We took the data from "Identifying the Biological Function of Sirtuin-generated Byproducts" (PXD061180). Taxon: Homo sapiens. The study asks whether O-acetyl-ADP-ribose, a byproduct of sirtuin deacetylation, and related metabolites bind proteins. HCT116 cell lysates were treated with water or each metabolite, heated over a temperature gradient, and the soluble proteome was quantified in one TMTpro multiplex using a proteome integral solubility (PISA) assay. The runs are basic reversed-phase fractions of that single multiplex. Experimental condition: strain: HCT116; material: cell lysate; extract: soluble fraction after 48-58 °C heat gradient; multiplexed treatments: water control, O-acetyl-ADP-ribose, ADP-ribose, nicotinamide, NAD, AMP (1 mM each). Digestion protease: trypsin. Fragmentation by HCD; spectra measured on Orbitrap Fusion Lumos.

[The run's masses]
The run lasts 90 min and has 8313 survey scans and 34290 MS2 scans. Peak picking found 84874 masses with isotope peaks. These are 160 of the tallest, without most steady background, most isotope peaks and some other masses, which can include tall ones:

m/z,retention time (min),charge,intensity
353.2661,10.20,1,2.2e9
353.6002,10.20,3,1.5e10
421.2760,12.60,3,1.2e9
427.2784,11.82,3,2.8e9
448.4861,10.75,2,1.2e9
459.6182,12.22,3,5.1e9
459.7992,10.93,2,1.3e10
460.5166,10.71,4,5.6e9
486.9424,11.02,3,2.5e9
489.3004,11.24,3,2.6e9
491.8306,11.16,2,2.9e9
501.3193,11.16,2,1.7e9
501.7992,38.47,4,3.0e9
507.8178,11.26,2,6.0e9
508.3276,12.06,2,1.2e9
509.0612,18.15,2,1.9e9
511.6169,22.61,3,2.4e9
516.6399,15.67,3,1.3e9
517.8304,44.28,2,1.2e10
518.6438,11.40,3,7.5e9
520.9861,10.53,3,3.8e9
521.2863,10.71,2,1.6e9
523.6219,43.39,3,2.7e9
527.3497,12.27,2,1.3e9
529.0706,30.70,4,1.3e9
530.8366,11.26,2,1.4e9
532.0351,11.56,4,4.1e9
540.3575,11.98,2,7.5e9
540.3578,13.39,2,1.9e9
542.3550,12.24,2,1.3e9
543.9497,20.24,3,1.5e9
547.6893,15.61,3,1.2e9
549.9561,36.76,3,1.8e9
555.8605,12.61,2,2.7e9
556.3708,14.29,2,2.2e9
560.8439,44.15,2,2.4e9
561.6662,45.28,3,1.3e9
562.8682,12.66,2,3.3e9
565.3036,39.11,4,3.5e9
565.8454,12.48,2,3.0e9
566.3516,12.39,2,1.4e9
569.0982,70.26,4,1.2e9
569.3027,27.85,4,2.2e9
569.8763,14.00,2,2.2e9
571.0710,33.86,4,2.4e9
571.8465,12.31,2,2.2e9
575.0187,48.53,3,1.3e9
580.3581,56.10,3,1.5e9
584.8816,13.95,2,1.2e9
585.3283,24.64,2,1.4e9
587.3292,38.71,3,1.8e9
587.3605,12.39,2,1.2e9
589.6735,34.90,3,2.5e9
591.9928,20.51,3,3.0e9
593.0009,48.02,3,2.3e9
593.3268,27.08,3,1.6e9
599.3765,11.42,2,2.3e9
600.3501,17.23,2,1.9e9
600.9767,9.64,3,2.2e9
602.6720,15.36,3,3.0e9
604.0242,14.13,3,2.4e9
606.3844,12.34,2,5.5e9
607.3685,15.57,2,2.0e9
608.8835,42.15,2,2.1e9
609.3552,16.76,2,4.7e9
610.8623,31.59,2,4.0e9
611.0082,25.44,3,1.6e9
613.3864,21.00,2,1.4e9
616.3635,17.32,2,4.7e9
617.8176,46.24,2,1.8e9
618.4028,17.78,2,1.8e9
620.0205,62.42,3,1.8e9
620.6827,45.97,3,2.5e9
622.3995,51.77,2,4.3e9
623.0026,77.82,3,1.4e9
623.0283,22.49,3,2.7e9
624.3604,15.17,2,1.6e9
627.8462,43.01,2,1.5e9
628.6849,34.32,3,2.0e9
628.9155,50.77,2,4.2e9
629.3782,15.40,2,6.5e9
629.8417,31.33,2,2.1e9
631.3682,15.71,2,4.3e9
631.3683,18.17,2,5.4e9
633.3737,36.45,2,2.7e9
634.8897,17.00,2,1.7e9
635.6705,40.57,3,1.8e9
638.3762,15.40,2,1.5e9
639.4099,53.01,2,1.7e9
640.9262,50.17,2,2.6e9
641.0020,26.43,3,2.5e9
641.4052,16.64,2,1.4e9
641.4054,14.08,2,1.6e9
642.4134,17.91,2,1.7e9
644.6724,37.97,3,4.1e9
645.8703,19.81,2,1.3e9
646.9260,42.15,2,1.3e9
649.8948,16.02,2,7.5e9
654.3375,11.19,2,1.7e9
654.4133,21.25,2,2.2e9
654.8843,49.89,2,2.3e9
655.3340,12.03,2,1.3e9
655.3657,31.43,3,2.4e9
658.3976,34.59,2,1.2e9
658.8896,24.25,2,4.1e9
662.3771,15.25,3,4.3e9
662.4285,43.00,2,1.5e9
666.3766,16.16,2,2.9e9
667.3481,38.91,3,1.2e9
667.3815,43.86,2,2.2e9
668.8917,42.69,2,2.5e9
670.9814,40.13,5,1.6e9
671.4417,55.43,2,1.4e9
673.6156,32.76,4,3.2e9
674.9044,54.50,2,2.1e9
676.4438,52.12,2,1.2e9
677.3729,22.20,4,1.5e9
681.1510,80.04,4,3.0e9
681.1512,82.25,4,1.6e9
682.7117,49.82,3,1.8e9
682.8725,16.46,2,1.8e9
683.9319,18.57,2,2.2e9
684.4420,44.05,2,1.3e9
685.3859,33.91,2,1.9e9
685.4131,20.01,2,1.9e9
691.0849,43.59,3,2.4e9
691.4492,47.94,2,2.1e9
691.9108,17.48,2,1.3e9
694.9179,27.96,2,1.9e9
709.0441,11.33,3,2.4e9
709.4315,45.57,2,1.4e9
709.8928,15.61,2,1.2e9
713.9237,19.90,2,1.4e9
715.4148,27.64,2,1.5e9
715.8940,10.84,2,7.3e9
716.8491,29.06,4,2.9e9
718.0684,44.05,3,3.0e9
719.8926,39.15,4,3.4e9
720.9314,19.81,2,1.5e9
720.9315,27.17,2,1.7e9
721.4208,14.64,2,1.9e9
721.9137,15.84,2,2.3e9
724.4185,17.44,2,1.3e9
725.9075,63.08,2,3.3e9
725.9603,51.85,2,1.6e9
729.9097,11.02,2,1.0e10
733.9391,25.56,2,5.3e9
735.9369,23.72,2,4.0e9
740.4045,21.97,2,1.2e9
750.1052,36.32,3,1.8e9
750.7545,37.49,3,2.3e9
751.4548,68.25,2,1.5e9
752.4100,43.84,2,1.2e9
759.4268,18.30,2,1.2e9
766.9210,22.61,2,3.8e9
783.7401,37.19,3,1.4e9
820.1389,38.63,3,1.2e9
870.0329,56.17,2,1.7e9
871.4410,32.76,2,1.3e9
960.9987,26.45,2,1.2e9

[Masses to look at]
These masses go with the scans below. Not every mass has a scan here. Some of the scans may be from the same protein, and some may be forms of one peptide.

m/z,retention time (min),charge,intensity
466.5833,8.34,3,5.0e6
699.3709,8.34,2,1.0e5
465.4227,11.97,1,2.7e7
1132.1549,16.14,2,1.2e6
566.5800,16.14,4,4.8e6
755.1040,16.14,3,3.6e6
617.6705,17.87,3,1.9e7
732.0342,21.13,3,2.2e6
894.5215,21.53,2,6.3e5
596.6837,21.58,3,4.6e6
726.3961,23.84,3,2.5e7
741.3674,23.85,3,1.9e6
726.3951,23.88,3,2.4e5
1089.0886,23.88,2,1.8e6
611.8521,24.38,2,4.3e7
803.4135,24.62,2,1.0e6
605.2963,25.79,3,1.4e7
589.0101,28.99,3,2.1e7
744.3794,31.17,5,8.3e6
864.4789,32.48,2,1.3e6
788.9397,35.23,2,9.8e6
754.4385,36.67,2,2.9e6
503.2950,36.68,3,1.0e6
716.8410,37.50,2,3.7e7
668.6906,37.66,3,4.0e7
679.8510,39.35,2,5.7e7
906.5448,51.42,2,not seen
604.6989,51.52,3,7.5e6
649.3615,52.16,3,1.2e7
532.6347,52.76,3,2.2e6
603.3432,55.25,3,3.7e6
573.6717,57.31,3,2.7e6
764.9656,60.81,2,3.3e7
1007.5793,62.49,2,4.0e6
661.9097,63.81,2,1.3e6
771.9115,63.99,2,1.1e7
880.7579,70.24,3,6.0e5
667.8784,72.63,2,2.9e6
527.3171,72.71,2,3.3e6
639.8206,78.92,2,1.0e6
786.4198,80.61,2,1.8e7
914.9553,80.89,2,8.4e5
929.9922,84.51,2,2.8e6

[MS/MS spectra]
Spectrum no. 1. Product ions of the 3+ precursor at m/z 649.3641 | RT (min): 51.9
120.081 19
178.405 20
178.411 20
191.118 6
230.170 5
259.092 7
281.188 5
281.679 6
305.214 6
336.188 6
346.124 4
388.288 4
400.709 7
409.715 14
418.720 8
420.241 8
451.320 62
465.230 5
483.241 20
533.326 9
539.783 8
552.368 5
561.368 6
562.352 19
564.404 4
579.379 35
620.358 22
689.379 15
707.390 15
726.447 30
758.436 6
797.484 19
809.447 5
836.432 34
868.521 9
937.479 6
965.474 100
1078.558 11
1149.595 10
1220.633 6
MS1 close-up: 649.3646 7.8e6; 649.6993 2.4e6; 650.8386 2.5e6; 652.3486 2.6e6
Peptide: (tmtpro)-DLSSEELAAFQK(tmtpro)
Probability correct: 0.99
From: Large ribosomal subunit protein uL11m (MRPL11, Q9Y3B7)
Matched peaks: 451.320 y1 | 579.379 y2 | 726.447 y3 | 797.484 y4 | 868.521 y5 | 420.241 b1 | 533.326 b2 | 620.358 b3 | 707.390 b4 | 836.432 b5 | 965.474 b6 | 1078.558 b7 | 1149.595 b8 | 1220.633 b9 | 561.368 y2-H2O | 562.352 y2-NH3 | 281.679 y2-NH3++ | 689.379 b4-H2O | 937.479 a6 | 259.092 EE internal | 346.124 SEE internal | 120.081 immonium F | 305.214 intact tag

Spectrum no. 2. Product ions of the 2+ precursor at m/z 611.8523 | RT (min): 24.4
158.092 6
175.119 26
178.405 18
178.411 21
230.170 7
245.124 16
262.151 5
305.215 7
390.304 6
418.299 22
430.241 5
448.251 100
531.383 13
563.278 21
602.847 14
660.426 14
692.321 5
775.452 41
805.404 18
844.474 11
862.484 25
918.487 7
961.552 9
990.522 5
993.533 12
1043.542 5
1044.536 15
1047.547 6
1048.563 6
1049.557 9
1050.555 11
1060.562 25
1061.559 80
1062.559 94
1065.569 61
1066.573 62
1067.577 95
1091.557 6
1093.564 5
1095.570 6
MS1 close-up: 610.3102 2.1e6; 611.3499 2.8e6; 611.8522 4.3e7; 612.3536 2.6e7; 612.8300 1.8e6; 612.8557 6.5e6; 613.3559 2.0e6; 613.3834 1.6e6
Peptide: (tmtpro)-LLEDSVSR
Probability correct: 0.99
From: Paralemmin-1 (PALM, O75781)
Matched peaks: 175.119 y1 | 262.151 y2 | 448.251 y4 | 563.278 y5 | 692.321 y6 | 805.404 y7 | 418.299 b1 | 531.383 b2 | 660.426 b3 | 775.452 b4 | 862.484 b5 | 961.552 b6 | 158.092 y1-NH3 | 245.124 y2-NH3 | 430.241 y4-H2O | 844.474 b5-H2O | 390.304 a1 | 602.847 precursor-H2O++ | 305.215 intact tag

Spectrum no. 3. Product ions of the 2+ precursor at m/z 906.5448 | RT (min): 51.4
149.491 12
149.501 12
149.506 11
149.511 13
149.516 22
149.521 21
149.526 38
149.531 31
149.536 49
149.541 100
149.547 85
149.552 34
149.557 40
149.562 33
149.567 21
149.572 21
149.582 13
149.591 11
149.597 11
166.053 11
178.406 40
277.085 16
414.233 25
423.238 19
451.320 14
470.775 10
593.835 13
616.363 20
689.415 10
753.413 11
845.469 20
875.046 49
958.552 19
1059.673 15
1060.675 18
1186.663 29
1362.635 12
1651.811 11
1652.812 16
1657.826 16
Peptide: not identified

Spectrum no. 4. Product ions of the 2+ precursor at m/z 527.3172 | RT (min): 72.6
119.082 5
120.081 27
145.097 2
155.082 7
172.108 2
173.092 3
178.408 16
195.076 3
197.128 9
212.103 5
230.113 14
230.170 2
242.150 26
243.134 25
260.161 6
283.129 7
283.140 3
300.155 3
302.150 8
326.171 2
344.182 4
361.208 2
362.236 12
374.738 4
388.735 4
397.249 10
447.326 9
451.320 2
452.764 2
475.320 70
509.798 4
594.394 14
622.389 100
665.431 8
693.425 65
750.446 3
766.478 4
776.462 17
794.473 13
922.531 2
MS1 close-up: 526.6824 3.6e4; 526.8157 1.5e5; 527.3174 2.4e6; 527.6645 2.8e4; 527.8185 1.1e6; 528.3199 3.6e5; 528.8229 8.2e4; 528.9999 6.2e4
Peptide: (tmtpro)-GLFATQL
Probability correct: 0.50
Alternative assignments: (tmtpro)-GIFATQL - 0.50
The I/L forms fit the peaks equally well.
From: Protein-lysine N-trimethyltransferase SMYD5 (SMYD5, Q6GMV2) (or a close relative)
Matched peaks, assuming the first: 260.161 y2 | 361.208 y3 | 362.236 b1 | 475.320 b2 | 622.389 b3 | 693.425 b4 | 794.473 b5 | 922.531 b6 | 242.150 y2-H2O | 243.134 y2-NH3 | 344.182 y3-NH3 | 776.462 b5-H2O | 447.326 a2 | 594.394 a3 | 665.431 a4 | 766.478 a5 | 145.097 AT-CO internal | 155.082 AT-H2O internal | 173.092 AT internal | 212.103 TQ-H2O internal | 230.113 TQ internal | 120.081 immonium F

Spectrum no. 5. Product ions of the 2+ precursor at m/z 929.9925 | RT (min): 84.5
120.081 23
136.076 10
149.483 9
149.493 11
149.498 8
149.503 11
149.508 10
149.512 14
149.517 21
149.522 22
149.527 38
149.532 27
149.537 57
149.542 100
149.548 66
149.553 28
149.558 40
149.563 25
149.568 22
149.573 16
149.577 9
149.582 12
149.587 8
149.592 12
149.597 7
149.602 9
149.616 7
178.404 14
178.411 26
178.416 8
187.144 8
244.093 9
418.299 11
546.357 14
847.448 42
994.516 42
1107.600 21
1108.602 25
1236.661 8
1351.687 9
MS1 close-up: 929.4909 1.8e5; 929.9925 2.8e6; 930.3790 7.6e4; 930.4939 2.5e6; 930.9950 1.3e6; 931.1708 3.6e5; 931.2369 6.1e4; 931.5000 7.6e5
Peptide: (tmtpro)-LQADDFLQDYTLL
Probability correct: 0.75
From: SUMO-activating enzyme subunit 2 (UBA2, Q9UBT2), if the peptide is right
Matched peaks: 418.299 b1 | 546.357 b2 | 847.448 b5 | 994.516 b6 | 1107.600 b7 | 120.081 immonium F | 136.076 immonium Y | 1108.602 b7 isotope

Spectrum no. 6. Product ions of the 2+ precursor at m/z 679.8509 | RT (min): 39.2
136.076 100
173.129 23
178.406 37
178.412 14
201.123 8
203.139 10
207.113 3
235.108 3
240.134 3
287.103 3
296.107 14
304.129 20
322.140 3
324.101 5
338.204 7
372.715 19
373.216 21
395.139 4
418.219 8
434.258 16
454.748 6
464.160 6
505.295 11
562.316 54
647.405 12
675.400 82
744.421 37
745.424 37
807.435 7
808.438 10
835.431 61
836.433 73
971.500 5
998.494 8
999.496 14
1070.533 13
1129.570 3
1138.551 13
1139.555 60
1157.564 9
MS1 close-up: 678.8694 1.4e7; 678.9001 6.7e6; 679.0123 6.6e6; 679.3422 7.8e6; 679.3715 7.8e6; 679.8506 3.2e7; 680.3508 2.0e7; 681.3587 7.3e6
Peptide: (tmtpro)-EAGIC(cam)YASIA
Probability correct: 0.99
From: S-methyl-5'-thioadenosine phosphorylase (MTAP, Q13126)
Matched peaks: 203.139 y2 | 434.258 b1 | 505.295 b2 | 562.316 b3 | 675.400 b4 | 835.431 b5 | 998.494 b6 | 1138.551 b8-H2O | 647.405 a4 | 807.435 a5 | 173.129 SI-CO internal | 201.123 SI internal | 207.113 YA-CO internal | 235.108 YA internal | 296.107 C(cam)Y-CO internal | 304.129 YAS-H2O internal | 322.140 YAS internal | 324.101 C(cam)Y internal | 395.139 C(cam)YA internal | 136.076 immonium Y

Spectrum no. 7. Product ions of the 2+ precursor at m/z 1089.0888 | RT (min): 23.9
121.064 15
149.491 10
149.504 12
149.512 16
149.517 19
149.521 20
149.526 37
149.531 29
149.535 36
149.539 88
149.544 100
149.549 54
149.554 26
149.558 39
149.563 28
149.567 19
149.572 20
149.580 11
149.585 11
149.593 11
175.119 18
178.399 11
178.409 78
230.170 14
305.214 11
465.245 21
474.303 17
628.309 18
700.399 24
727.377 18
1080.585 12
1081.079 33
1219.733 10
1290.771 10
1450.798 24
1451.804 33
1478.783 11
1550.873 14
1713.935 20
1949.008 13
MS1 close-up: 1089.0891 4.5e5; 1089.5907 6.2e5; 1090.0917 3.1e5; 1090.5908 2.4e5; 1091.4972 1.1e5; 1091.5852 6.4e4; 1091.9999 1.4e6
Peptide: (tmtpro)-C(cam)YVC(cam)ASK(tmtpro)PEVTVR
Probability correct: 0.99
From: SUMO-activating enzyme subunit 2 (UBA2, Q9UBT2)
Matched peaks: 175.119 y1 | 474.303 y4 | 700.399 y6 | 1219.733 y8 | 1290.771 y9 | 1450.798 y10 | 465.245 b1 | 628.309 b2 | 727.377 b3 | 1080.585 precursor-NH3++ | 305.214 intact tag | 1451.804 y10 isotope

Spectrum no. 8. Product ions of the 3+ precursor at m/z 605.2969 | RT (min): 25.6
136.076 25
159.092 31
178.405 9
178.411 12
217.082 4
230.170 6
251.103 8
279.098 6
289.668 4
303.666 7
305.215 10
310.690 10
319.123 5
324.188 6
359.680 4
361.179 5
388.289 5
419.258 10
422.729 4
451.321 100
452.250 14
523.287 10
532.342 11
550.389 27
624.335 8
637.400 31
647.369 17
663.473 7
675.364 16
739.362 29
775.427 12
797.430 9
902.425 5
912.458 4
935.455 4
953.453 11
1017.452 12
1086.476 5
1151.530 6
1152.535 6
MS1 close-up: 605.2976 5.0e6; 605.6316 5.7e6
Peptide: (tmtpro)-M(ox)ATDYDC(cam)WK(tmtpro)
Probability correct: 0.99
From: S-methyl-5'-thioadenosine phosphorylase (MTAP, Q13126)
Matched peaks: 451.321 y1 | 637.400 y2 | 797.430 y3 | 912.458 y4 | 452.250 b1 | 523.287 b2 | 624.335 b3 | 739.362 b4 | 902.425 b5 | 1017.452 b6 | 310.690 y2-NH3++ | 675.364 b4-CH4SO | 953.453 b6-CH4SO | 217.082 TD internal | 251.103 DY-CO internal | 279.098 DY internal | 136.076 immonium Y | 159.092 immonium W | 305.215 intact tag

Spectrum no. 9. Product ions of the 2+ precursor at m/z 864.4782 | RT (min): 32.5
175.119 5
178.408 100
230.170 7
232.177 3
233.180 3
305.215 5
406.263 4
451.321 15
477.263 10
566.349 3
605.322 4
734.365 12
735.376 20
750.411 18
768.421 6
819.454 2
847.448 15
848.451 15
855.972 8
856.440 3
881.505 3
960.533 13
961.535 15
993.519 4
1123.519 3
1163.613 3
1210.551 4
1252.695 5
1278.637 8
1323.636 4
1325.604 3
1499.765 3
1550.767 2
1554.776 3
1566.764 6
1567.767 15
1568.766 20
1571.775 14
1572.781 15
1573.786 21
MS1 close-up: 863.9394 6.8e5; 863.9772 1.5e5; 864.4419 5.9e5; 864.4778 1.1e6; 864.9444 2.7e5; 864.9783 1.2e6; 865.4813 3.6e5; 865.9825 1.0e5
Peptide: (tmtpro)-GDGAELIW(ox)DK(tmtpro)
Probability correct: 0.90
From: SUMO-activating enzyme subunit 2 (UBA2, Q9UBT2)
Matched peaks: 451.321 y1 | 566.349 y2 | 768.421 y3 | 881.505 y4 | 477.263 b2 | 605.322 b4 | 734.365 b5 | 847.448 b6 | 960.533 b7 | 750.411 y3-H2O | 819.454 a6 | 855.972 precursor-NH3++ | 305.215 intact tag | 848.451 b6 isotope | 961.535 b7 isotope

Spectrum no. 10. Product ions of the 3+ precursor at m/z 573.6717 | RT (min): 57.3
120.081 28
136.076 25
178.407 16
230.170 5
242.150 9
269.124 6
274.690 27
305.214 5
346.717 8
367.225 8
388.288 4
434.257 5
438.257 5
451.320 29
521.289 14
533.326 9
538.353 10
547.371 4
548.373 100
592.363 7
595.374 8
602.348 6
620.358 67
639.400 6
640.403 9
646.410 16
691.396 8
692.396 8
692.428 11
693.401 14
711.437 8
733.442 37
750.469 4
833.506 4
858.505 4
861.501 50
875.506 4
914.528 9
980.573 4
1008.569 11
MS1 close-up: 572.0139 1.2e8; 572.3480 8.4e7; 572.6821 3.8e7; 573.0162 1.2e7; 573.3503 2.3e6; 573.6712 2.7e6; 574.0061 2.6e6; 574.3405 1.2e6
Peptide: (tmtpro)-ESVLQFYPK(tmtpro)
Probability correct: 0.99
From: SUMO-activating enzyme subunit 2 (UBA2, Q9UBT2)
Matched peaks: 451.320 y1 | 548.373 y2 | 274.690 y2++ | 711.437 y3 | 858.505 y4 | 434.257 b1 | 521.289 b2 | 620.358 b3 | 733.442 b4 | 861.501 b5 | 1008.569 b6 | 602.348 b3-H2O | 592.363 a3 | 833.506 a5 | 980.573 a6 | 242.150 LQ internal | 120.081 immonium F | 136.076 immonium Y | 305.214 intact tag

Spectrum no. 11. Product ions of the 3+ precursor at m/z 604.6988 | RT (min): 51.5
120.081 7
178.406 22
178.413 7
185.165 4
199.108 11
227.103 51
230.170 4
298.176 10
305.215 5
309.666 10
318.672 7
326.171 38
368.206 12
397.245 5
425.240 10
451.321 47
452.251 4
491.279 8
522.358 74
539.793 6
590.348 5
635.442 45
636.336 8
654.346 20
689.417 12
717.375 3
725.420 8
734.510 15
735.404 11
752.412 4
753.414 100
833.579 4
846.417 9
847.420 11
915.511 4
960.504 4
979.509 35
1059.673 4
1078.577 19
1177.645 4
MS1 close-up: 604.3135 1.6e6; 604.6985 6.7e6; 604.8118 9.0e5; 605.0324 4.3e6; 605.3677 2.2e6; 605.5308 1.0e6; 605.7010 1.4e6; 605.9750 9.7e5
Peptide: (tmtpro)-M(ox)TTVPEVVLAK(tmtpro)
Probability correct: 0.99
From: S-methyl-5'-thioadenosine phosphorylase (MTAP, Q13126)
Matched peaks: 451.321 y1 | 522.358 y2 | 635.442 y3 | 734.510 y4 | 833.579 y5 | 1059.673 y7 | 452.251 b1 | 654.346 b3 | 753.414 b4 | 979.509 b6 | 1078.577 b7 | 1177.645 b8 | 590.348 b3-CH4SO | 636.336 b3-H2O | 689.417 b4-CH4SO | 735.404 b4-H2O | 915.511 b6-CH4SO | 725.420 a4 | 199.108 PE-CO internal | 227.103 PE internal | 298.176 TVP internal | 326.171 VPE internal | 425.240 VPEV internal | 305.215 intact tag

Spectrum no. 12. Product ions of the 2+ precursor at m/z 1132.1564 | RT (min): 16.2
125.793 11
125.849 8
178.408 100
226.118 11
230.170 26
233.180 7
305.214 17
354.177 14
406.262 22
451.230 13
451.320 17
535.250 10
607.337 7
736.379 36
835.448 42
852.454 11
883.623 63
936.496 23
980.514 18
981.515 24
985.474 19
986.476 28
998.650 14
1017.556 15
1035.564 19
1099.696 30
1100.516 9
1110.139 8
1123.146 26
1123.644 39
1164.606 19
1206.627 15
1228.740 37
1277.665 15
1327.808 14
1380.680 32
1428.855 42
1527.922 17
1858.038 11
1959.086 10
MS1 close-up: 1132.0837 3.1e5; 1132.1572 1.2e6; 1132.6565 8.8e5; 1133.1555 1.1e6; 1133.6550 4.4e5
Peptide: (tmtpro)-TSNEVTVETDK(tmtpro)K(tmtpro)
Probability correct: 0.99
From: Protein FAM114A2 (FAM114A2, Q9NRY5)
Matched peaks: 451.320 y1 | 883.623 y2 | 998.650 y3 | 1099.696 y4 | 1228.740 y5 | 1327.808 y6 | 1428.855 y7 | 1527.922 y8 | 1858.038 y11 | 406.262 b1 | 607.337 b3 | 736.379 b4 | 835.448 b5 | 936.496 b6 | 1035.564 b7 | 1164.606 b8 | 1380.680 b10 | 1017.556 b7-H2O | 1123.146 precursor-H2O++ | 1123.644 precursor-NH3++ | 305.214 intact tag

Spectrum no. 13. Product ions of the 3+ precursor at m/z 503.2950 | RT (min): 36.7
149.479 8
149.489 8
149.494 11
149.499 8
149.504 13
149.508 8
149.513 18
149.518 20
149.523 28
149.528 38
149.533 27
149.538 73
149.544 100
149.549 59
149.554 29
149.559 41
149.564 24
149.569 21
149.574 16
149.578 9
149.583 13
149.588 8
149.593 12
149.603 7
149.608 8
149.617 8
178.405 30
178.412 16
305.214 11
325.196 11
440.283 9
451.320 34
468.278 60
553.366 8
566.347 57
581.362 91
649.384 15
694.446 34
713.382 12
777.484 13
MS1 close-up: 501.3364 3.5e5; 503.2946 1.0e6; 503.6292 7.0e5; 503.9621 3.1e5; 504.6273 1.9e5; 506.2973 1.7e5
Peptide: (tmtpro)-YLLTM(ox)DK(tmtpro)
Probability correct: 0.99
From: SUMO-activating enzyme subunit 2 (UBA2, Q9UBT2)
Matched peaks: 451.320 y1 | 566.347 y2 | 713.382 y3 | 468.278 b1 | 581.362 b2 | 694.446 b3 | 649.384 y3-CH4SO | 777.484 b4-H2O | 440.283 a1 | 553.366 a2 | 305.214 intact tag

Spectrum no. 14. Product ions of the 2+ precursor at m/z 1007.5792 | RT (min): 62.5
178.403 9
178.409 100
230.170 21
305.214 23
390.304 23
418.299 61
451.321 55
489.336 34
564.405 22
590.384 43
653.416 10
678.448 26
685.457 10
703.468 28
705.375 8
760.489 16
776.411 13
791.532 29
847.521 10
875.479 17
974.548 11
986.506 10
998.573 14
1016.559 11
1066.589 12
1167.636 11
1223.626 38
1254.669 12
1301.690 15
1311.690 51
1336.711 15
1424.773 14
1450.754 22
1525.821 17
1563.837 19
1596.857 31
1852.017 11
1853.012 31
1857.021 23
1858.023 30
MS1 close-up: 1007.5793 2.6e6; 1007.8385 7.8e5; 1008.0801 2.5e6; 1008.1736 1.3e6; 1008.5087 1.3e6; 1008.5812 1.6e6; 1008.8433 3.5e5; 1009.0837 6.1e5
Peptide: no peptide assigned

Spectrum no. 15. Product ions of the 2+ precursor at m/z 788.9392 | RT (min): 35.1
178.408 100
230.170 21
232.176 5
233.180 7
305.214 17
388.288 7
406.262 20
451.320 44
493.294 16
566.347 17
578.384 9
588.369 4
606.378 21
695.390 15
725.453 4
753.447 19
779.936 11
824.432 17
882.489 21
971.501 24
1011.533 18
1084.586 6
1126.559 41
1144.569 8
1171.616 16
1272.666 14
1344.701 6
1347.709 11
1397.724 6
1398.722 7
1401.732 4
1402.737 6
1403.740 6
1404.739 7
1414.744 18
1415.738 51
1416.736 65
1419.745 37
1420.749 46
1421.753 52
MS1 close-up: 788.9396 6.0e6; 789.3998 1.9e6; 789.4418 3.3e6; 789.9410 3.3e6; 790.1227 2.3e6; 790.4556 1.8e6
Peptide: (tmtpro)-TSLFEEDK(tmtpro)
Probability correct: 0.99
From: WASH complex subunit 2C (WASHC2C, Q9Y4E1)
Matched peaks: 451.320 y1 | 566.347 y2 | 695.390 y3 | 824.432 y4 | 971.501 y5 | 1084.586 y6 | 1171.616 y7 | 406.262 b1 | 493.294 b2 | 606.378 b3 | 753.447 b4 | 882.489 b5 | 1011.533 b6 | 1126.559 b7 | 588.369 b3-H2O | 578.384 a3 | 725.453 a4 | 779.936 precursor-H2O++ | 305.214 intact tag

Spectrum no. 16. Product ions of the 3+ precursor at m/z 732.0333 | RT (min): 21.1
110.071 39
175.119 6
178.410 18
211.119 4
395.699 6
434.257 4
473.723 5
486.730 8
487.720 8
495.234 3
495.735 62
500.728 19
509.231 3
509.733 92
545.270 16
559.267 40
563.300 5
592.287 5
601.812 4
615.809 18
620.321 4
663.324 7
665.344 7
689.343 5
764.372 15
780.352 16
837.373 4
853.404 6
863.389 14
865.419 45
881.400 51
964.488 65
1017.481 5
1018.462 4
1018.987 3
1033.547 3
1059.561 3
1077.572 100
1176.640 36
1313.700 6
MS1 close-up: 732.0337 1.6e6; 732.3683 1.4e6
Peptide: (tmtpro)-EEGC(cam)THVIVTTAC(cam)GSLR
Probability correct: 0.99
From: S-methyl-5'-thioadenosine phosphorylase (MTAP, Q13126)
Matched peaks: 175.119 y1 | 592.287 y5 | 663.324 y6 | 764.372 y7 | 865.419 y8 | 964.488 y9 | 1077.572 y10 | 1176.640 y11 | 1313.700 y12 | 434.257 b1 | 563.300 b2 | 620.321 b3 | 780.352 b4 | 881.400 b5 | 1018.462 b6 | 509.733 b6++ | 559.267 b7++ | 615.809 b8++ | 665.344 b9++ | 1059.561 y10-H2O | 863.389 b5-H2O | 500.728 b6-H2O++ | 853.404 a5 | 110.071 immonium H

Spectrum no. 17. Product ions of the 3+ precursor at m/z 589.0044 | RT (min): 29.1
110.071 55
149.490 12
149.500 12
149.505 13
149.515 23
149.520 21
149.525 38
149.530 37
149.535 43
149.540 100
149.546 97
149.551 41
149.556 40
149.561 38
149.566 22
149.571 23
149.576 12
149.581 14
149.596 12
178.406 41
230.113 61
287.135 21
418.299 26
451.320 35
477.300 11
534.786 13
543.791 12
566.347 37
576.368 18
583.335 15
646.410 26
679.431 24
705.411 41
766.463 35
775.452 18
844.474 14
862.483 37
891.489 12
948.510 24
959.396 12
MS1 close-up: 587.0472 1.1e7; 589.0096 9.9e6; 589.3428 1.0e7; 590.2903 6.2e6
Peptide: (tmtpro)-ILDESHSIDK(tmtpro)
Probability correct: 0.99
From: Chromodomain-helicase-DNA-binding protein 8 (CHD8, Q9HCK8)
Matched peaks: 451.320 y1 | 566.347 y2 | 679.431 y3 | 766.463 y4 | 418.299 b1 | 646.410 b3 | 775.452 b4 | 862.483 b5 | 543.791 b7++ | 844.474 b5-H2O | 534.786 b7-H2O++ | 583.335 precursor-NH3+++ | 110.071 immonium H

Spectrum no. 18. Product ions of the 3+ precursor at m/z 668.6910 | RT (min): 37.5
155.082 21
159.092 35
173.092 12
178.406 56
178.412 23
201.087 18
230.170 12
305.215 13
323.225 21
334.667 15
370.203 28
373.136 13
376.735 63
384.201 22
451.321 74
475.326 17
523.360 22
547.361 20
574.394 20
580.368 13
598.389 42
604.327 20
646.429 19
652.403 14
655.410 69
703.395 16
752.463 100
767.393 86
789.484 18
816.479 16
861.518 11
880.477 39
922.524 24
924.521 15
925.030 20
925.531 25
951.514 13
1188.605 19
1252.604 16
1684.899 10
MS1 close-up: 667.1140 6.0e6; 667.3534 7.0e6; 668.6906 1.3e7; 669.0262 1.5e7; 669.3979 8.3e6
Peptide: (tmtpro)-TM(ox)DVIAEGDPGFK(tmtpro)
Probability correct: 0.99
From: Protein FAM114A2 (FAM114A2, Q9NRY5)
Matched peaks: 451.321 y1 | 598.389 y2 | 655.410 y3 | 752.463 y4 | 376.735 y4++ | 767.393 b4 | 880.477 b5 | 951.514 b6 | 1252.604 b9 | 604.327 b3-CH4SO | 703.395 b4-CH4SO | 816.479 b5-CH4SO | 1188.605 b9-CH4SO | 155.082 PG internal | 173.092 AE-CO internal | 201.087 AE internal | 373.136 AEGD internal | 305.215 intact tag

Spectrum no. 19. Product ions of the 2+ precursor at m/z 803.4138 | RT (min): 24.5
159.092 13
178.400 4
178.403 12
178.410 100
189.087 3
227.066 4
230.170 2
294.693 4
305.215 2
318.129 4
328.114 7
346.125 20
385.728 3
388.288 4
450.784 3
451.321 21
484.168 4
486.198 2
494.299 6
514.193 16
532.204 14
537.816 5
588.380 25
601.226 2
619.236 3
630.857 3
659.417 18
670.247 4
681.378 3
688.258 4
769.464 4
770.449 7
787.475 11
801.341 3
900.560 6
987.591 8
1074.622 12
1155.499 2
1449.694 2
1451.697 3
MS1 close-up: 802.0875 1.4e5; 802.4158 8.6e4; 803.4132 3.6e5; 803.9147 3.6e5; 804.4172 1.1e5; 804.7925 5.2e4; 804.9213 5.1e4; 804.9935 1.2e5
Peptide: (ac)-SDTWSSIQAHK(tmtpro)
Probability correct: 0.99
From: N(6)-adenosine-methyltransferase catalytic subunit METTL3 (METTL3, Q86U44)
Matched peaks: 451.321 y1 | 588.380 y2 | 659.417 y3 | 787.475 y4 | 900.560 y5 | 450.784 y5++ | 987.591 y6 | 494.299 y6++ | 1074.622 y7 | 537.816 y7++ | 630.857 y8++ | 681.378 y9++ | 346.125 b3 | 532.204 b4 | 619.236 b5 | 1155.499 b10 | 769.464 y4-H2O | 770.449 y4-NH3 | 227.066 b2-H2O | 328.114 b3-H2O | 514.193 b4-H2O | 601.226 b5-H2O | 688.258 b6-H2O | 801.341 b7-H2O | 318.129 a3 | 159.092 immonium W | 305.215 intact tag

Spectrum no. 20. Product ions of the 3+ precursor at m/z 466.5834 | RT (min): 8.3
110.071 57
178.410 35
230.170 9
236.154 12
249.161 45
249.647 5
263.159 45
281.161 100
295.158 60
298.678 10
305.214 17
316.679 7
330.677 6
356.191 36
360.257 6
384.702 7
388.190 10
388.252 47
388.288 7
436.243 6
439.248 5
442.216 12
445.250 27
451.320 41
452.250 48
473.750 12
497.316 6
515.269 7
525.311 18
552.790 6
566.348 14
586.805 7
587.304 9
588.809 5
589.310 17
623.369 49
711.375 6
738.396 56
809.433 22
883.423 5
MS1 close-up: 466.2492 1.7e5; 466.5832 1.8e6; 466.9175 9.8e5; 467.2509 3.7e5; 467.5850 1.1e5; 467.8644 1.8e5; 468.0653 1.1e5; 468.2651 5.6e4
Peptide: (tmtpro)-M(ox)HADGDK(tmtpro)
Probability correct: 0.99
From: AN1-type zinc finger protein 1 (ZFAND1, Q8TCF1)
Matched peaks: 451.320 y1 | 566.348 y2 | 623.369 y3 | 738.396 y4 | 809.433 y5 | 473.750 y6++ | 452.250 b1 | 589.310 b2 | 295.158 b2++ | 330.677 b3++ | 388.190 b4++ | 525.311 b2-CH4SO | 711.375 b4-CH4SO | 883.423 b6-CH4SO | 445.250 precursor-CH4SO+++ | 110.071 immonium H | 305.214 intact tag

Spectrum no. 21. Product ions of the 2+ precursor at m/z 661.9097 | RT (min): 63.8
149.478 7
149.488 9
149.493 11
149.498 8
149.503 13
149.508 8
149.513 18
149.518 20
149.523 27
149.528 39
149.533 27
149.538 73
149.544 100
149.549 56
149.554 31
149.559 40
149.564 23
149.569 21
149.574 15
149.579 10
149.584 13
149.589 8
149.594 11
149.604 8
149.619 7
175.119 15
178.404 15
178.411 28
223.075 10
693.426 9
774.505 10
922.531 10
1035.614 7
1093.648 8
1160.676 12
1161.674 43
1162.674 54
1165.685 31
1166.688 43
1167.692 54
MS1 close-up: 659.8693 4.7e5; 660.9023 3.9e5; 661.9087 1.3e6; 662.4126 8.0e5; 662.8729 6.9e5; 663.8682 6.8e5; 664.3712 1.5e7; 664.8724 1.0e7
Peptide: (tmtpro)-GLFATQLIR
Probability correct: 0.90
From: Protein-lysine N-trimethyltransferase SMYD5 (SMYD5, Q6GMV2)
Matched peaks: 175.119 y1 | 693.426 b4 | 922.531 b6 | 1035.614 b7

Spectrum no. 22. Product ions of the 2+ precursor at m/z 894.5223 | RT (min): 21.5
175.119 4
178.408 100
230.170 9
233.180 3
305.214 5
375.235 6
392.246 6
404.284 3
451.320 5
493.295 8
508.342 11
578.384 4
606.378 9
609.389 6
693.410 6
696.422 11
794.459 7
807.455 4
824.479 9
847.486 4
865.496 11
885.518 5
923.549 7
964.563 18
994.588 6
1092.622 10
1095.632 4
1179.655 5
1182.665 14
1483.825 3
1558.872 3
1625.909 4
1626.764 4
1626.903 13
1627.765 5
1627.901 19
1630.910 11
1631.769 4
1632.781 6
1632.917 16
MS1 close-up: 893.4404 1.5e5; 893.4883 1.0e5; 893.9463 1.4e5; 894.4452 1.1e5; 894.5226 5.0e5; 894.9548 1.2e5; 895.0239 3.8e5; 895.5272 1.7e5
Peptide: (tmtpro)-STISTAVQSTGK(tmtpro)
Probability correct: 0.99
From: Protein FAM114A2 (FAM114A2, Q9NRY5)
Matched peaks: 451.320 y1 | 508.342 y2 | 609.389 y3 | 696.422 y4 | 824.479 y5 | 923.549 y6 | 994.588 y7 | 1095.632 y8 | 1182.665 y9 | 392.246 b1 | 493.295 b2 | 606.378 b3 | 693.410 b4 | 794.459 b5 | 865.496 b6 | 964.563 b7 | 1092.622 b8 | 1179.655 b9 | 807.455 y5-NH3 | 847.486 b6-H2O | 578.384 a3 | 885.518 precursor-H2O++ | 305.214 intact tag

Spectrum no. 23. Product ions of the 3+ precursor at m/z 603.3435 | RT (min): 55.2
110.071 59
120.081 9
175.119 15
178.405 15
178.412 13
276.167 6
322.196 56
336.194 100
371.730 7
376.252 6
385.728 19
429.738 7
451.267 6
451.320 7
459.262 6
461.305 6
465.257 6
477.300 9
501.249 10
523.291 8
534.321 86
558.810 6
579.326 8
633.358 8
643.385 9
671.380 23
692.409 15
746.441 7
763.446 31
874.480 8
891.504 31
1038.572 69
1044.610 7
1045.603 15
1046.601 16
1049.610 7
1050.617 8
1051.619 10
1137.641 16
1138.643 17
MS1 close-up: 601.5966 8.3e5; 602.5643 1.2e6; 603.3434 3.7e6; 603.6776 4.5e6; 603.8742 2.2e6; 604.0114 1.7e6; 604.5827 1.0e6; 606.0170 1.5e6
Peptide: (tmtpro)-ATGHVFQALQYLR
Probability correct: 0.99
From: TATA-binding protein-associated factor 172 (BTAF1, O14981)
Matched peaks: 175.119 y1 | 451.267 y3 | 579.326 y4 | 692.409 y5 | 763.446 y6 | 891.504 y7 | 1038.572 y8 | 1137.641 y9 | 376.252 b1 | 477.300 b2 | 534.321 b3 | 671.380 b4 | 336.194 b4++ | 385.728 b5++ | 459.262 b6++ | 523.291 b7++ | 558.810 b8++ | 874.480 y7-NH3 | 643.385 a4 | 110.071 immonium H | 120.081 immonium F | 1138.643 y9 isotope

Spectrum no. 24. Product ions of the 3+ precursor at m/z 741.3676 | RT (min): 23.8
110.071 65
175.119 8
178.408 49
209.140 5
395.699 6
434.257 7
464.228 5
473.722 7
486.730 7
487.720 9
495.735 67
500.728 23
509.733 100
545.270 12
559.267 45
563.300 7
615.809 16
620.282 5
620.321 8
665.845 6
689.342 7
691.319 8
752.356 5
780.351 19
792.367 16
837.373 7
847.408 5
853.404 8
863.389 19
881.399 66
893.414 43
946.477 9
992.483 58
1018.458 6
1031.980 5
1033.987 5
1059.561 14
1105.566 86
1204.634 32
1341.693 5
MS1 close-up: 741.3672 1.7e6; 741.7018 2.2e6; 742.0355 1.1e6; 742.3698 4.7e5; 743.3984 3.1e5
Against scan 16, the neutral mass is about 28.00 Da heavier. Recurring here: scan 16's b3, b4, b5, b6, b6++, b7++, b8++ and y1. Shifted by that mass: scan 16's y5 to 620.282, y6 to 691.319, y7 to 792.367, y8 to 893.414, y9 to 992.483.
Peptide: (tmtpro)-EEGC(cam)THVIVTTAC(cam)GS(fo)LR
Probability correct: 0.85
From: S-methyl-5'-thioadenosine phosphorylase (MTAP, Q13126)
Matched peaks: 175.119 y1 | 620.282 y5 | 691.319 y6 | 792.367 y7 | 893.414 y8 | 992.483 y9 | 1105.566 y10 | 1204.634 y11 | 1341.693 y12 | 434.257 b1 | 563.300 b2 | 620.321 b3 | 780.351 b4 | 881.399 b5 | 1018.458 b6 | 509.733 b6++ | 559.267 b7++ | 615.809 b8++ | 863.389 b5-H2O | 500.728 b6-H2O++ | 752.356 a4 | 853.404 a5 | 110.071 immonium H

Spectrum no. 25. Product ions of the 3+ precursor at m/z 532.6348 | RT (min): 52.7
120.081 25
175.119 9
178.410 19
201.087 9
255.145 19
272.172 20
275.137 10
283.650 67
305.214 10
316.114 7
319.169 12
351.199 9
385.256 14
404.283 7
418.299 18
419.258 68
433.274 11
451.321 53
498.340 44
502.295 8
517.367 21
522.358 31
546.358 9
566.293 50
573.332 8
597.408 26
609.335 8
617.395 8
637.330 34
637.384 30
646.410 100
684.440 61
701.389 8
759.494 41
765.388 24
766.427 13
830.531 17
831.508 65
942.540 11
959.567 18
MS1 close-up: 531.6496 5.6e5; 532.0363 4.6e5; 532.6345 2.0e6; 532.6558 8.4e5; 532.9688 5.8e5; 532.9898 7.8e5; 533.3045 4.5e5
Peptide: (tmtpro)-NM(ox)AQFSVLLPR
Probability correct: 0.99
From: S-methyl-5'-thioadenosine phosphorylase (MTAP, Q13126)
Matched peaks: 175.119 y1 | 272.172 y2 | 385.256 y3 | 498.340 y4 | 597.408 y5 | 684.440 y6 | 831.508 y7 | 959.567 y8 | 419.258 b1 | 566.293 b2 | 637.330 b3 | 765.388 b4 | 255.145 y2-NH3 | 942.540 y8-NH3 | 502.295 b2-CH4SO | 573.332 b3-CH4SO | 701.389 b4-CH4SO | 609.335 a3 | 120.081 immonium F | 305.214 intact tag

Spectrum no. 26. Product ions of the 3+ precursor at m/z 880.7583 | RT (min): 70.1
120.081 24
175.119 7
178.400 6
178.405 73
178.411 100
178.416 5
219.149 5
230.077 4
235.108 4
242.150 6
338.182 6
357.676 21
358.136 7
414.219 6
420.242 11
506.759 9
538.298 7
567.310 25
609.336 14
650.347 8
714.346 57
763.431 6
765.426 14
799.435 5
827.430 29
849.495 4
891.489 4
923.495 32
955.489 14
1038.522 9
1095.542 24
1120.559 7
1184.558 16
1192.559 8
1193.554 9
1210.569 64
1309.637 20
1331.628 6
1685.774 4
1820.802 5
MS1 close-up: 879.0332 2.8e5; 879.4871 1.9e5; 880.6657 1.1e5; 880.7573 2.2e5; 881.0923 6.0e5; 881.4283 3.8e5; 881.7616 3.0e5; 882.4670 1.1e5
Peptide: (tmtpro)-DFM(ox)IQGGDFVN(deam)GDGTGVASIYR
Probability correct: 0.99
From: Peptidyl-prolyl cis-trans isomerase H (PPIH, O43447)
Matched peaks: 175.119 y1 | 338.182 y2 | 538.298 y4 | 609.336 y5 | 765.426 y7 | 923.495 y9 | 1038.522 y10 | 1095.542 y11 | 1210.569 y12 | 1309.637 y13 | 1685.774 y17 | 420.242 b1 | 567.310 b2 | 714.346 b3 | 827.430 b4 | 955.489 b5 | 1184.558 b8 | 1331.628 b9 | 1192.559 y12-H2O | 1193.554 y12-NH3 | 650.347 b3-CH4SO | 763.431 b4-CH4SO | 891.489 b5-CH4SO | 1120.559 b8-CH4SO | 799.435 a4 | 230.077 GGD internal | 242.150 IQ internal | 358.136 QGGD internal | 120.081 immonium F

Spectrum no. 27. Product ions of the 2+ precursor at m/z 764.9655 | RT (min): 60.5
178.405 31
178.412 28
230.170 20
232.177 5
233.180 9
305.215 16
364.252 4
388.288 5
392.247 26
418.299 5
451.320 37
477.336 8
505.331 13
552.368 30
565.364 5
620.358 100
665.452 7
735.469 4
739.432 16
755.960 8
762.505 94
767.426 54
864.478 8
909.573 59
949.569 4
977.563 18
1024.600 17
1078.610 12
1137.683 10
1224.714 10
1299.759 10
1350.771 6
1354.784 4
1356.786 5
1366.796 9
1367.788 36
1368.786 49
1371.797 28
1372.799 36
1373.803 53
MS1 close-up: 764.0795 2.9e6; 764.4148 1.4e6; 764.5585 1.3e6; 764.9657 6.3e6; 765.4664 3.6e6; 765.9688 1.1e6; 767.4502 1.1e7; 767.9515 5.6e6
Peptide: (tmtpro)-SIDFPLTK(tmtpro)
Probability correct: 0.99
From: CAAX prenyl protease 1 homolog (ZMPSTE24, O75844)
Matched peaks: 451.320 y1 | 552.368 y2 | 665.452 y3 | 762.505 y4 | 909.573 y5 | 1024.600 y6 | 1137.683 y7 | 392.247 b1 | 505.331 b2 | 620.358 b3 | 767.426 b4 | 864.478 b5 | 977.563 b6 | 1078.610 b7 | 364.252 a1 | 477.336 a2 | 739.432 a4 | 949.569 a6 | 755.960 precursor-H2O++ | 305.215 intact tag

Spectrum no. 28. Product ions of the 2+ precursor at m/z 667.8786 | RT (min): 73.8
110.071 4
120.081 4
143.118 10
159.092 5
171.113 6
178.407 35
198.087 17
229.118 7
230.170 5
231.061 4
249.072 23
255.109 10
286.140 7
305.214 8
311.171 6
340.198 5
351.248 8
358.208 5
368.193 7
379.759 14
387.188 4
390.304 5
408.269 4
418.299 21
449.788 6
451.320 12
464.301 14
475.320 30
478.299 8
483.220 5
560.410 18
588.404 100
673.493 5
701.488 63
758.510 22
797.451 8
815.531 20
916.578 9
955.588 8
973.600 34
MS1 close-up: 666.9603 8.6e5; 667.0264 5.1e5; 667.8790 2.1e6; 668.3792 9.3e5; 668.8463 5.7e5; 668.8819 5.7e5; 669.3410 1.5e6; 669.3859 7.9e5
Peptide: (tmtpro)-IGIIGGTGLDD
Probability correct: 0.99
From: S-methyl-5'-thioadenosine phosphorylase (MTAP, Q13126)
Matched peaks: 249.072 y2 | 418.299 b1 | 475.320 b2 | 588.404 b3 | 701.488 b4 | 758.510 b5 | 815.531 b6 | 916.578 b7 | 973.600 b8 | 231.061 y2-H2O | 955.588 b8-H2O | 390.304 a1 | 560.410 a3 | 673.493 a4 | 143.118 GI-CO internal | 171.113 GI internal | 229.118 LD internal | 286.140 GLD internal | 387.188 TGLD internal | 305.214 intact tag

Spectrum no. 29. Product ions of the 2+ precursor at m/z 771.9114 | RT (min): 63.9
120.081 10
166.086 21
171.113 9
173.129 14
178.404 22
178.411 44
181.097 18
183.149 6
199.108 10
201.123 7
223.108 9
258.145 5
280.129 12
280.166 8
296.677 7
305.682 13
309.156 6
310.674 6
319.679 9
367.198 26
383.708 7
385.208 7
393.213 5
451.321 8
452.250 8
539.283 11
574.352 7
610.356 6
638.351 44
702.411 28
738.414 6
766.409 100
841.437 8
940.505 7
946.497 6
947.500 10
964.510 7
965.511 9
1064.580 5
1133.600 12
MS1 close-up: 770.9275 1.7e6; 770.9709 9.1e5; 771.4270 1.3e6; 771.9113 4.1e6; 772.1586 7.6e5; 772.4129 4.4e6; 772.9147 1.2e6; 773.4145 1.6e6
Peptide: (tmtpro)-M(ox)SVQPTVSLGGF
Probability correct: 0.99
From: Nucleophosmin (NPM1, P06748)
Matched peaks: 166.086 y1 | 223.108 y2 | 280.129 y3 | 393.213 y4 | 452.250 b1 | 539.283 b2 | 638.351 b3 | 766.409 b4 | 964.510 b6 | 574.352 b3-CH4SO | 702.411 b4-CH4SO | 946.497 b6-H2O | 610.356 a3 | 738.414 a4 | 171.113 LG internal | 173.129 TV-CO internal | 181.097 PT-H2O internal | 199.108 PT internal | 201.123 TV internal | 258.145 SLG internal | 385.208 PTVS internal | 120.081 immonium F

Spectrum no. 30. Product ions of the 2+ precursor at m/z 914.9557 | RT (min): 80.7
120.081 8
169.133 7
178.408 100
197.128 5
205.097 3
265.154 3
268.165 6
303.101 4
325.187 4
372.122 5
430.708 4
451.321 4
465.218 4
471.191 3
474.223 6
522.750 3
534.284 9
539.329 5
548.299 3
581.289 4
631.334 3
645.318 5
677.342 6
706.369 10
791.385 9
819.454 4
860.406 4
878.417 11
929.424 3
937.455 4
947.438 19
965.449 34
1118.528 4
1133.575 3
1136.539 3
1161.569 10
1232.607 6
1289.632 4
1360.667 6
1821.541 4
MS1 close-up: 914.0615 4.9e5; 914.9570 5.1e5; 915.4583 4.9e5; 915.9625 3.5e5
Peptide: (tmtpro)-ENENSSPVAGAFGVF
Probability correct: 0.99
From: Protein FAM114A2 (FAM114A2, Q9NRY5)
Matched peaks: 265.154 y2 | 548.299 b2 | 677.342 b3 | 791.385 b4 | 878.417 b5 | 965.449 b6 | 1161.569 b8 | 1232.607 b9 | 1289.632 b10 | 1360.667 b11 | 860.406 b5-H2O | 947.438 b6-H2O | 937.455 a6 | 1133.575 a8 | 268.165 PVA internal | 325.187 PVAG internal | 120.081 immonium F

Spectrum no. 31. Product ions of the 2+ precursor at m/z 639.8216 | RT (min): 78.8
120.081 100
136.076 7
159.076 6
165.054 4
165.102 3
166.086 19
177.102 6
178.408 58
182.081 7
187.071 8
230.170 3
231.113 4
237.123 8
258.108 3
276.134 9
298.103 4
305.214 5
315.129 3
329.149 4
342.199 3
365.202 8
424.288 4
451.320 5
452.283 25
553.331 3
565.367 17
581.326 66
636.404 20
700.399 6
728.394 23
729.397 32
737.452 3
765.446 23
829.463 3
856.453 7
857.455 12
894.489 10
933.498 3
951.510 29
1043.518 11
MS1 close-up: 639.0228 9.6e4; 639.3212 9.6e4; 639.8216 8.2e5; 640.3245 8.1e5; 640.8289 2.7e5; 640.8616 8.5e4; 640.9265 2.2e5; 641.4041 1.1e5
Peptide: (tmtpro)-FEFQADAF
Probability correct: 0.99
From: CAAX prenyl protease 1 homolog (ZMPSTE24, O75844)
Matched peaks: 166.086 y1 | 237.123 y2 | 452.283 b1 | 581.326 b2 | 728.394 b3 | 856.453 b4 | 424.288 a1 | 553.331 a2 | 700.399 a3 | 159.076 AD-CO internal | 187.071 AD internal | 258.108 ADA internal | 276.134 FQ internal | 315.129 QAD internal | 120.081 immonium F | 305.214 intact tag

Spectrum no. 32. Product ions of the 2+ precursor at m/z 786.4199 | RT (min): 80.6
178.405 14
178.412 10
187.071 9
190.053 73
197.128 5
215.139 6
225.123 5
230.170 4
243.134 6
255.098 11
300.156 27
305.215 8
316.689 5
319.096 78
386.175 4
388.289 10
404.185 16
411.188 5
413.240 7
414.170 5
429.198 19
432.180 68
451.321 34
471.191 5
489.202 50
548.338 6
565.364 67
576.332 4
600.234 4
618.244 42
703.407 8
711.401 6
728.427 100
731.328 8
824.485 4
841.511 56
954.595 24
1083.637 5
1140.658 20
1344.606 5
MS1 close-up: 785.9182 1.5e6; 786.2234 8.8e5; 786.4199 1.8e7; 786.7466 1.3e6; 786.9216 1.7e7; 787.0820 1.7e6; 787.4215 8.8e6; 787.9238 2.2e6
Peptide: (ac)-M(ox)ELGELLYNK(tmtpro)
Probability correct: 0.99
From: Dynactin subunit 5 (DCTN5, Q9BTE1)
Matched peaks: 451.321 y1 | 565.364 y2 | 728.427 y3 | 841.511 y4 | 954.595 y5 | 1083.637 y6 | 1140.658 y7 | 190.053 b1 | 319.096 b2 | 432.180 b3 | 489.202 b4 | 618.244 b5 | 731.328 b6 | 548.338 y2-NH3 | 711.401 y3-NH3 | 824.485 y4-NH3 | 255.098 b2-CH4SO | 414.170 b3-H2O | 471.191 b4-H2O | 600.234 b5-H2O | 404.185 a3 | 187.071 GE internal | 215.139 EL-CO internal | 225.123 EL-H2O internal | 243.134 EL internal | 300.156 ELG internal | 413.240 LGEL internal | 429.198 ELGE internal | 305.215 intact tag

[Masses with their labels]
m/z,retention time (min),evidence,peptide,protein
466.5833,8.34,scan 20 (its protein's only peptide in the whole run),(tmtpro)-M(ox)HADGDK(tmtpro),ZFAND1 (rests on one peptide)
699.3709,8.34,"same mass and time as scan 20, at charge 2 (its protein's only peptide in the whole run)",(tmtpro)-M(ox)HADGDK(tmtpro),ZFAND1 (rests on one peptide)
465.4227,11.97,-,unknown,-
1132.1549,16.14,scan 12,(tmtpro)-TSNEVTVETDK(tmtpro)K(tmtpro),FAM114A2
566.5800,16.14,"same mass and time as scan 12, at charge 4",(tmtpro)-TSNEVTVETDK(tmtpro)K(tmtpro),FAM114A2
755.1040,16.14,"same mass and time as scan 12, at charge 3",(tmtpro)-TSNEVTVETDK(tmtpro)K(tmtpro),FAM114A2
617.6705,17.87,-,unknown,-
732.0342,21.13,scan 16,(tmtpro)-EEGC(cam)THVIVTTAC(cam)GSLR,MTAP
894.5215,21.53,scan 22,(tmtpro)-STISTAVQSTGK(tmtpro),FAM114A2
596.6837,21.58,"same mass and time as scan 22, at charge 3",(tmtpro)-STISTAVQSTGK(tmtpro),FAM114A2
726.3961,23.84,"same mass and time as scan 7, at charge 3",(tmtpro)-C(cam)YVC(cam)ASK(tmtpro)PEVTVR,UBA2
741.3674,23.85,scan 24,(tmtpro)-EEGC(cam)THVIVTTAC(cam)GS(fo)LR,MTAP
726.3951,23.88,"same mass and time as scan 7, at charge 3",(tmtpro)-C(cam)YVC(cam)ASK(tmtpro)PEVTVR,UBA2
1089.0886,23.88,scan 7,(tmtpro)-C(cam)YVC(cam)ASK(tmtpro)PEVTVR,UBA2
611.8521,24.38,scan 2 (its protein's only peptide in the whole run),(tmtpro)-LLEDSVSR,PALM (rests on one peptide)
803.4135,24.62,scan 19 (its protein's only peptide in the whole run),(ac)-SDTWSSIQAHK(tmtpro),METTL3 (rests on one peptide)
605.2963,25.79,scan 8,(tmtpro)-M(ox)ATDYDC(cam)WK(tmtpro),MTAP
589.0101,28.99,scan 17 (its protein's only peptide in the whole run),(tmtpro)-ILDESHSIDK(tmtpro),CHD8 (rests on one peptide)
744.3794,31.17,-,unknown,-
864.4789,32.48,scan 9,(tmtpro)-GDGAELIW(ox)DK(tmtpro),UBA2
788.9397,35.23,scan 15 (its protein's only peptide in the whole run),(tmtpro)-TSLFEEDK(tmtpro),WASHC2C (rests on one peptide)
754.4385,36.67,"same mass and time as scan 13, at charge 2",(tmtpro)-YLLTM(ox)DK(tmtpro),UBA2
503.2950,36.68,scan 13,(tmtpro)-YLLTM(ox)DK(tmtpro),UBA2
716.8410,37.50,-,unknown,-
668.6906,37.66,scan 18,(tmtpro)-TM(ox)DVIAEGDPGFK(tmtpro),FAM114A2
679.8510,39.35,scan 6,(tmtpro)-EAGIC(cam)YASIA,MTAP
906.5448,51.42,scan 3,unknown,-
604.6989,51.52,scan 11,(tmtpro)-M(ox)TTVPEVVLAK(tmtpro),MTAP
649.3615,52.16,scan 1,(tmtpro)-DLSSEELAAFQK(tmtpro),MRPL11
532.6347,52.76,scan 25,(tmtpro)-NM(ox)AQFSVLLPR,MTAP
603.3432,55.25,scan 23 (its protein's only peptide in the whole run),(tmtpro)-ATGHVFQALQYLR,BTAF1 (rests on one peptide)
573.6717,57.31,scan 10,(tmtpro)-ESVLQFYPK(tmtpro),UBA2
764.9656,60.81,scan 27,(tmtpro)-SIDFPLTK(tmtpro),ZMPSTE24
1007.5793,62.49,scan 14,unknown,-
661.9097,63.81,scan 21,(tmtpro)-GLFATQLIR,SMYD5
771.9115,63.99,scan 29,(tmtpro)-M(ox)SVQPTVSLGGF,NPM1
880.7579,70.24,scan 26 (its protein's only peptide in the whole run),(tmtpro)-DFM(ox)IQGGDFVN(deam)GDGTGVASIYR,PPIH (rests on one peptide)
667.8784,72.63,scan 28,(tmtpro)-IGIIGGTGLDD,MTAP
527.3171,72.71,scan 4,(tmtpro)-GLFATQL (I or L uncertain),SMYD5 (or a close relative)
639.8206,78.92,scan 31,(tmtpro)-FEFQADAF,ZMPSTE24
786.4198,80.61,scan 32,(ac)-M(ox)ELGELLYNK(tmtpro),DCTN5
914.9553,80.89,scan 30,(tmtpro)-ENENSSPVAGAFGVF,FAM114A2
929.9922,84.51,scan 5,(tmtpro)-LQADDFLQDYTLL (uncertain),"UBA2, if the peptide is right"

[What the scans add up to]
- Scans 4 and 21: 2 peptides of Protein-lysine N-trimethyltransferase SMYD5 (SMYD5, Q6GMV2). These scans cover residues 35-43 of its 418 residues. 1 of the peptides could also come from a close relative.
- Scans 6, 8, 11, 16, 24, 25 and 28: 6 peptides of S-methyl-5'-thioadenosine phosphorylase (MTAP, Q13126). These scans cover residues 12-22, 83-99, 196-225 and 272-282 of its 283 residues.
- Scans 7, 9, 10 and 13: 4 peptides of SUMO-activating enzyme subunit 2 (UBA2, Q9UBT2). These scans cover residues 78-86, 265-271, 337-346 and 441-453 of its 640 residues. Scan 5 may belong here too.
- Scans 12, 18, 22 and 30: 4 peptides of Protein FAM114A2 (FAM114A2, Q9NRY5). These scans cover residues 141-167, 184-196 and 223-234 of its 505 residues.
- Scans 27 and 31: 2 peptides of CAAX prenyl protease 1 homolog (ZMPSTE24, O75844). These scans cover residues 244-251 and 414-421 of its 475 residues.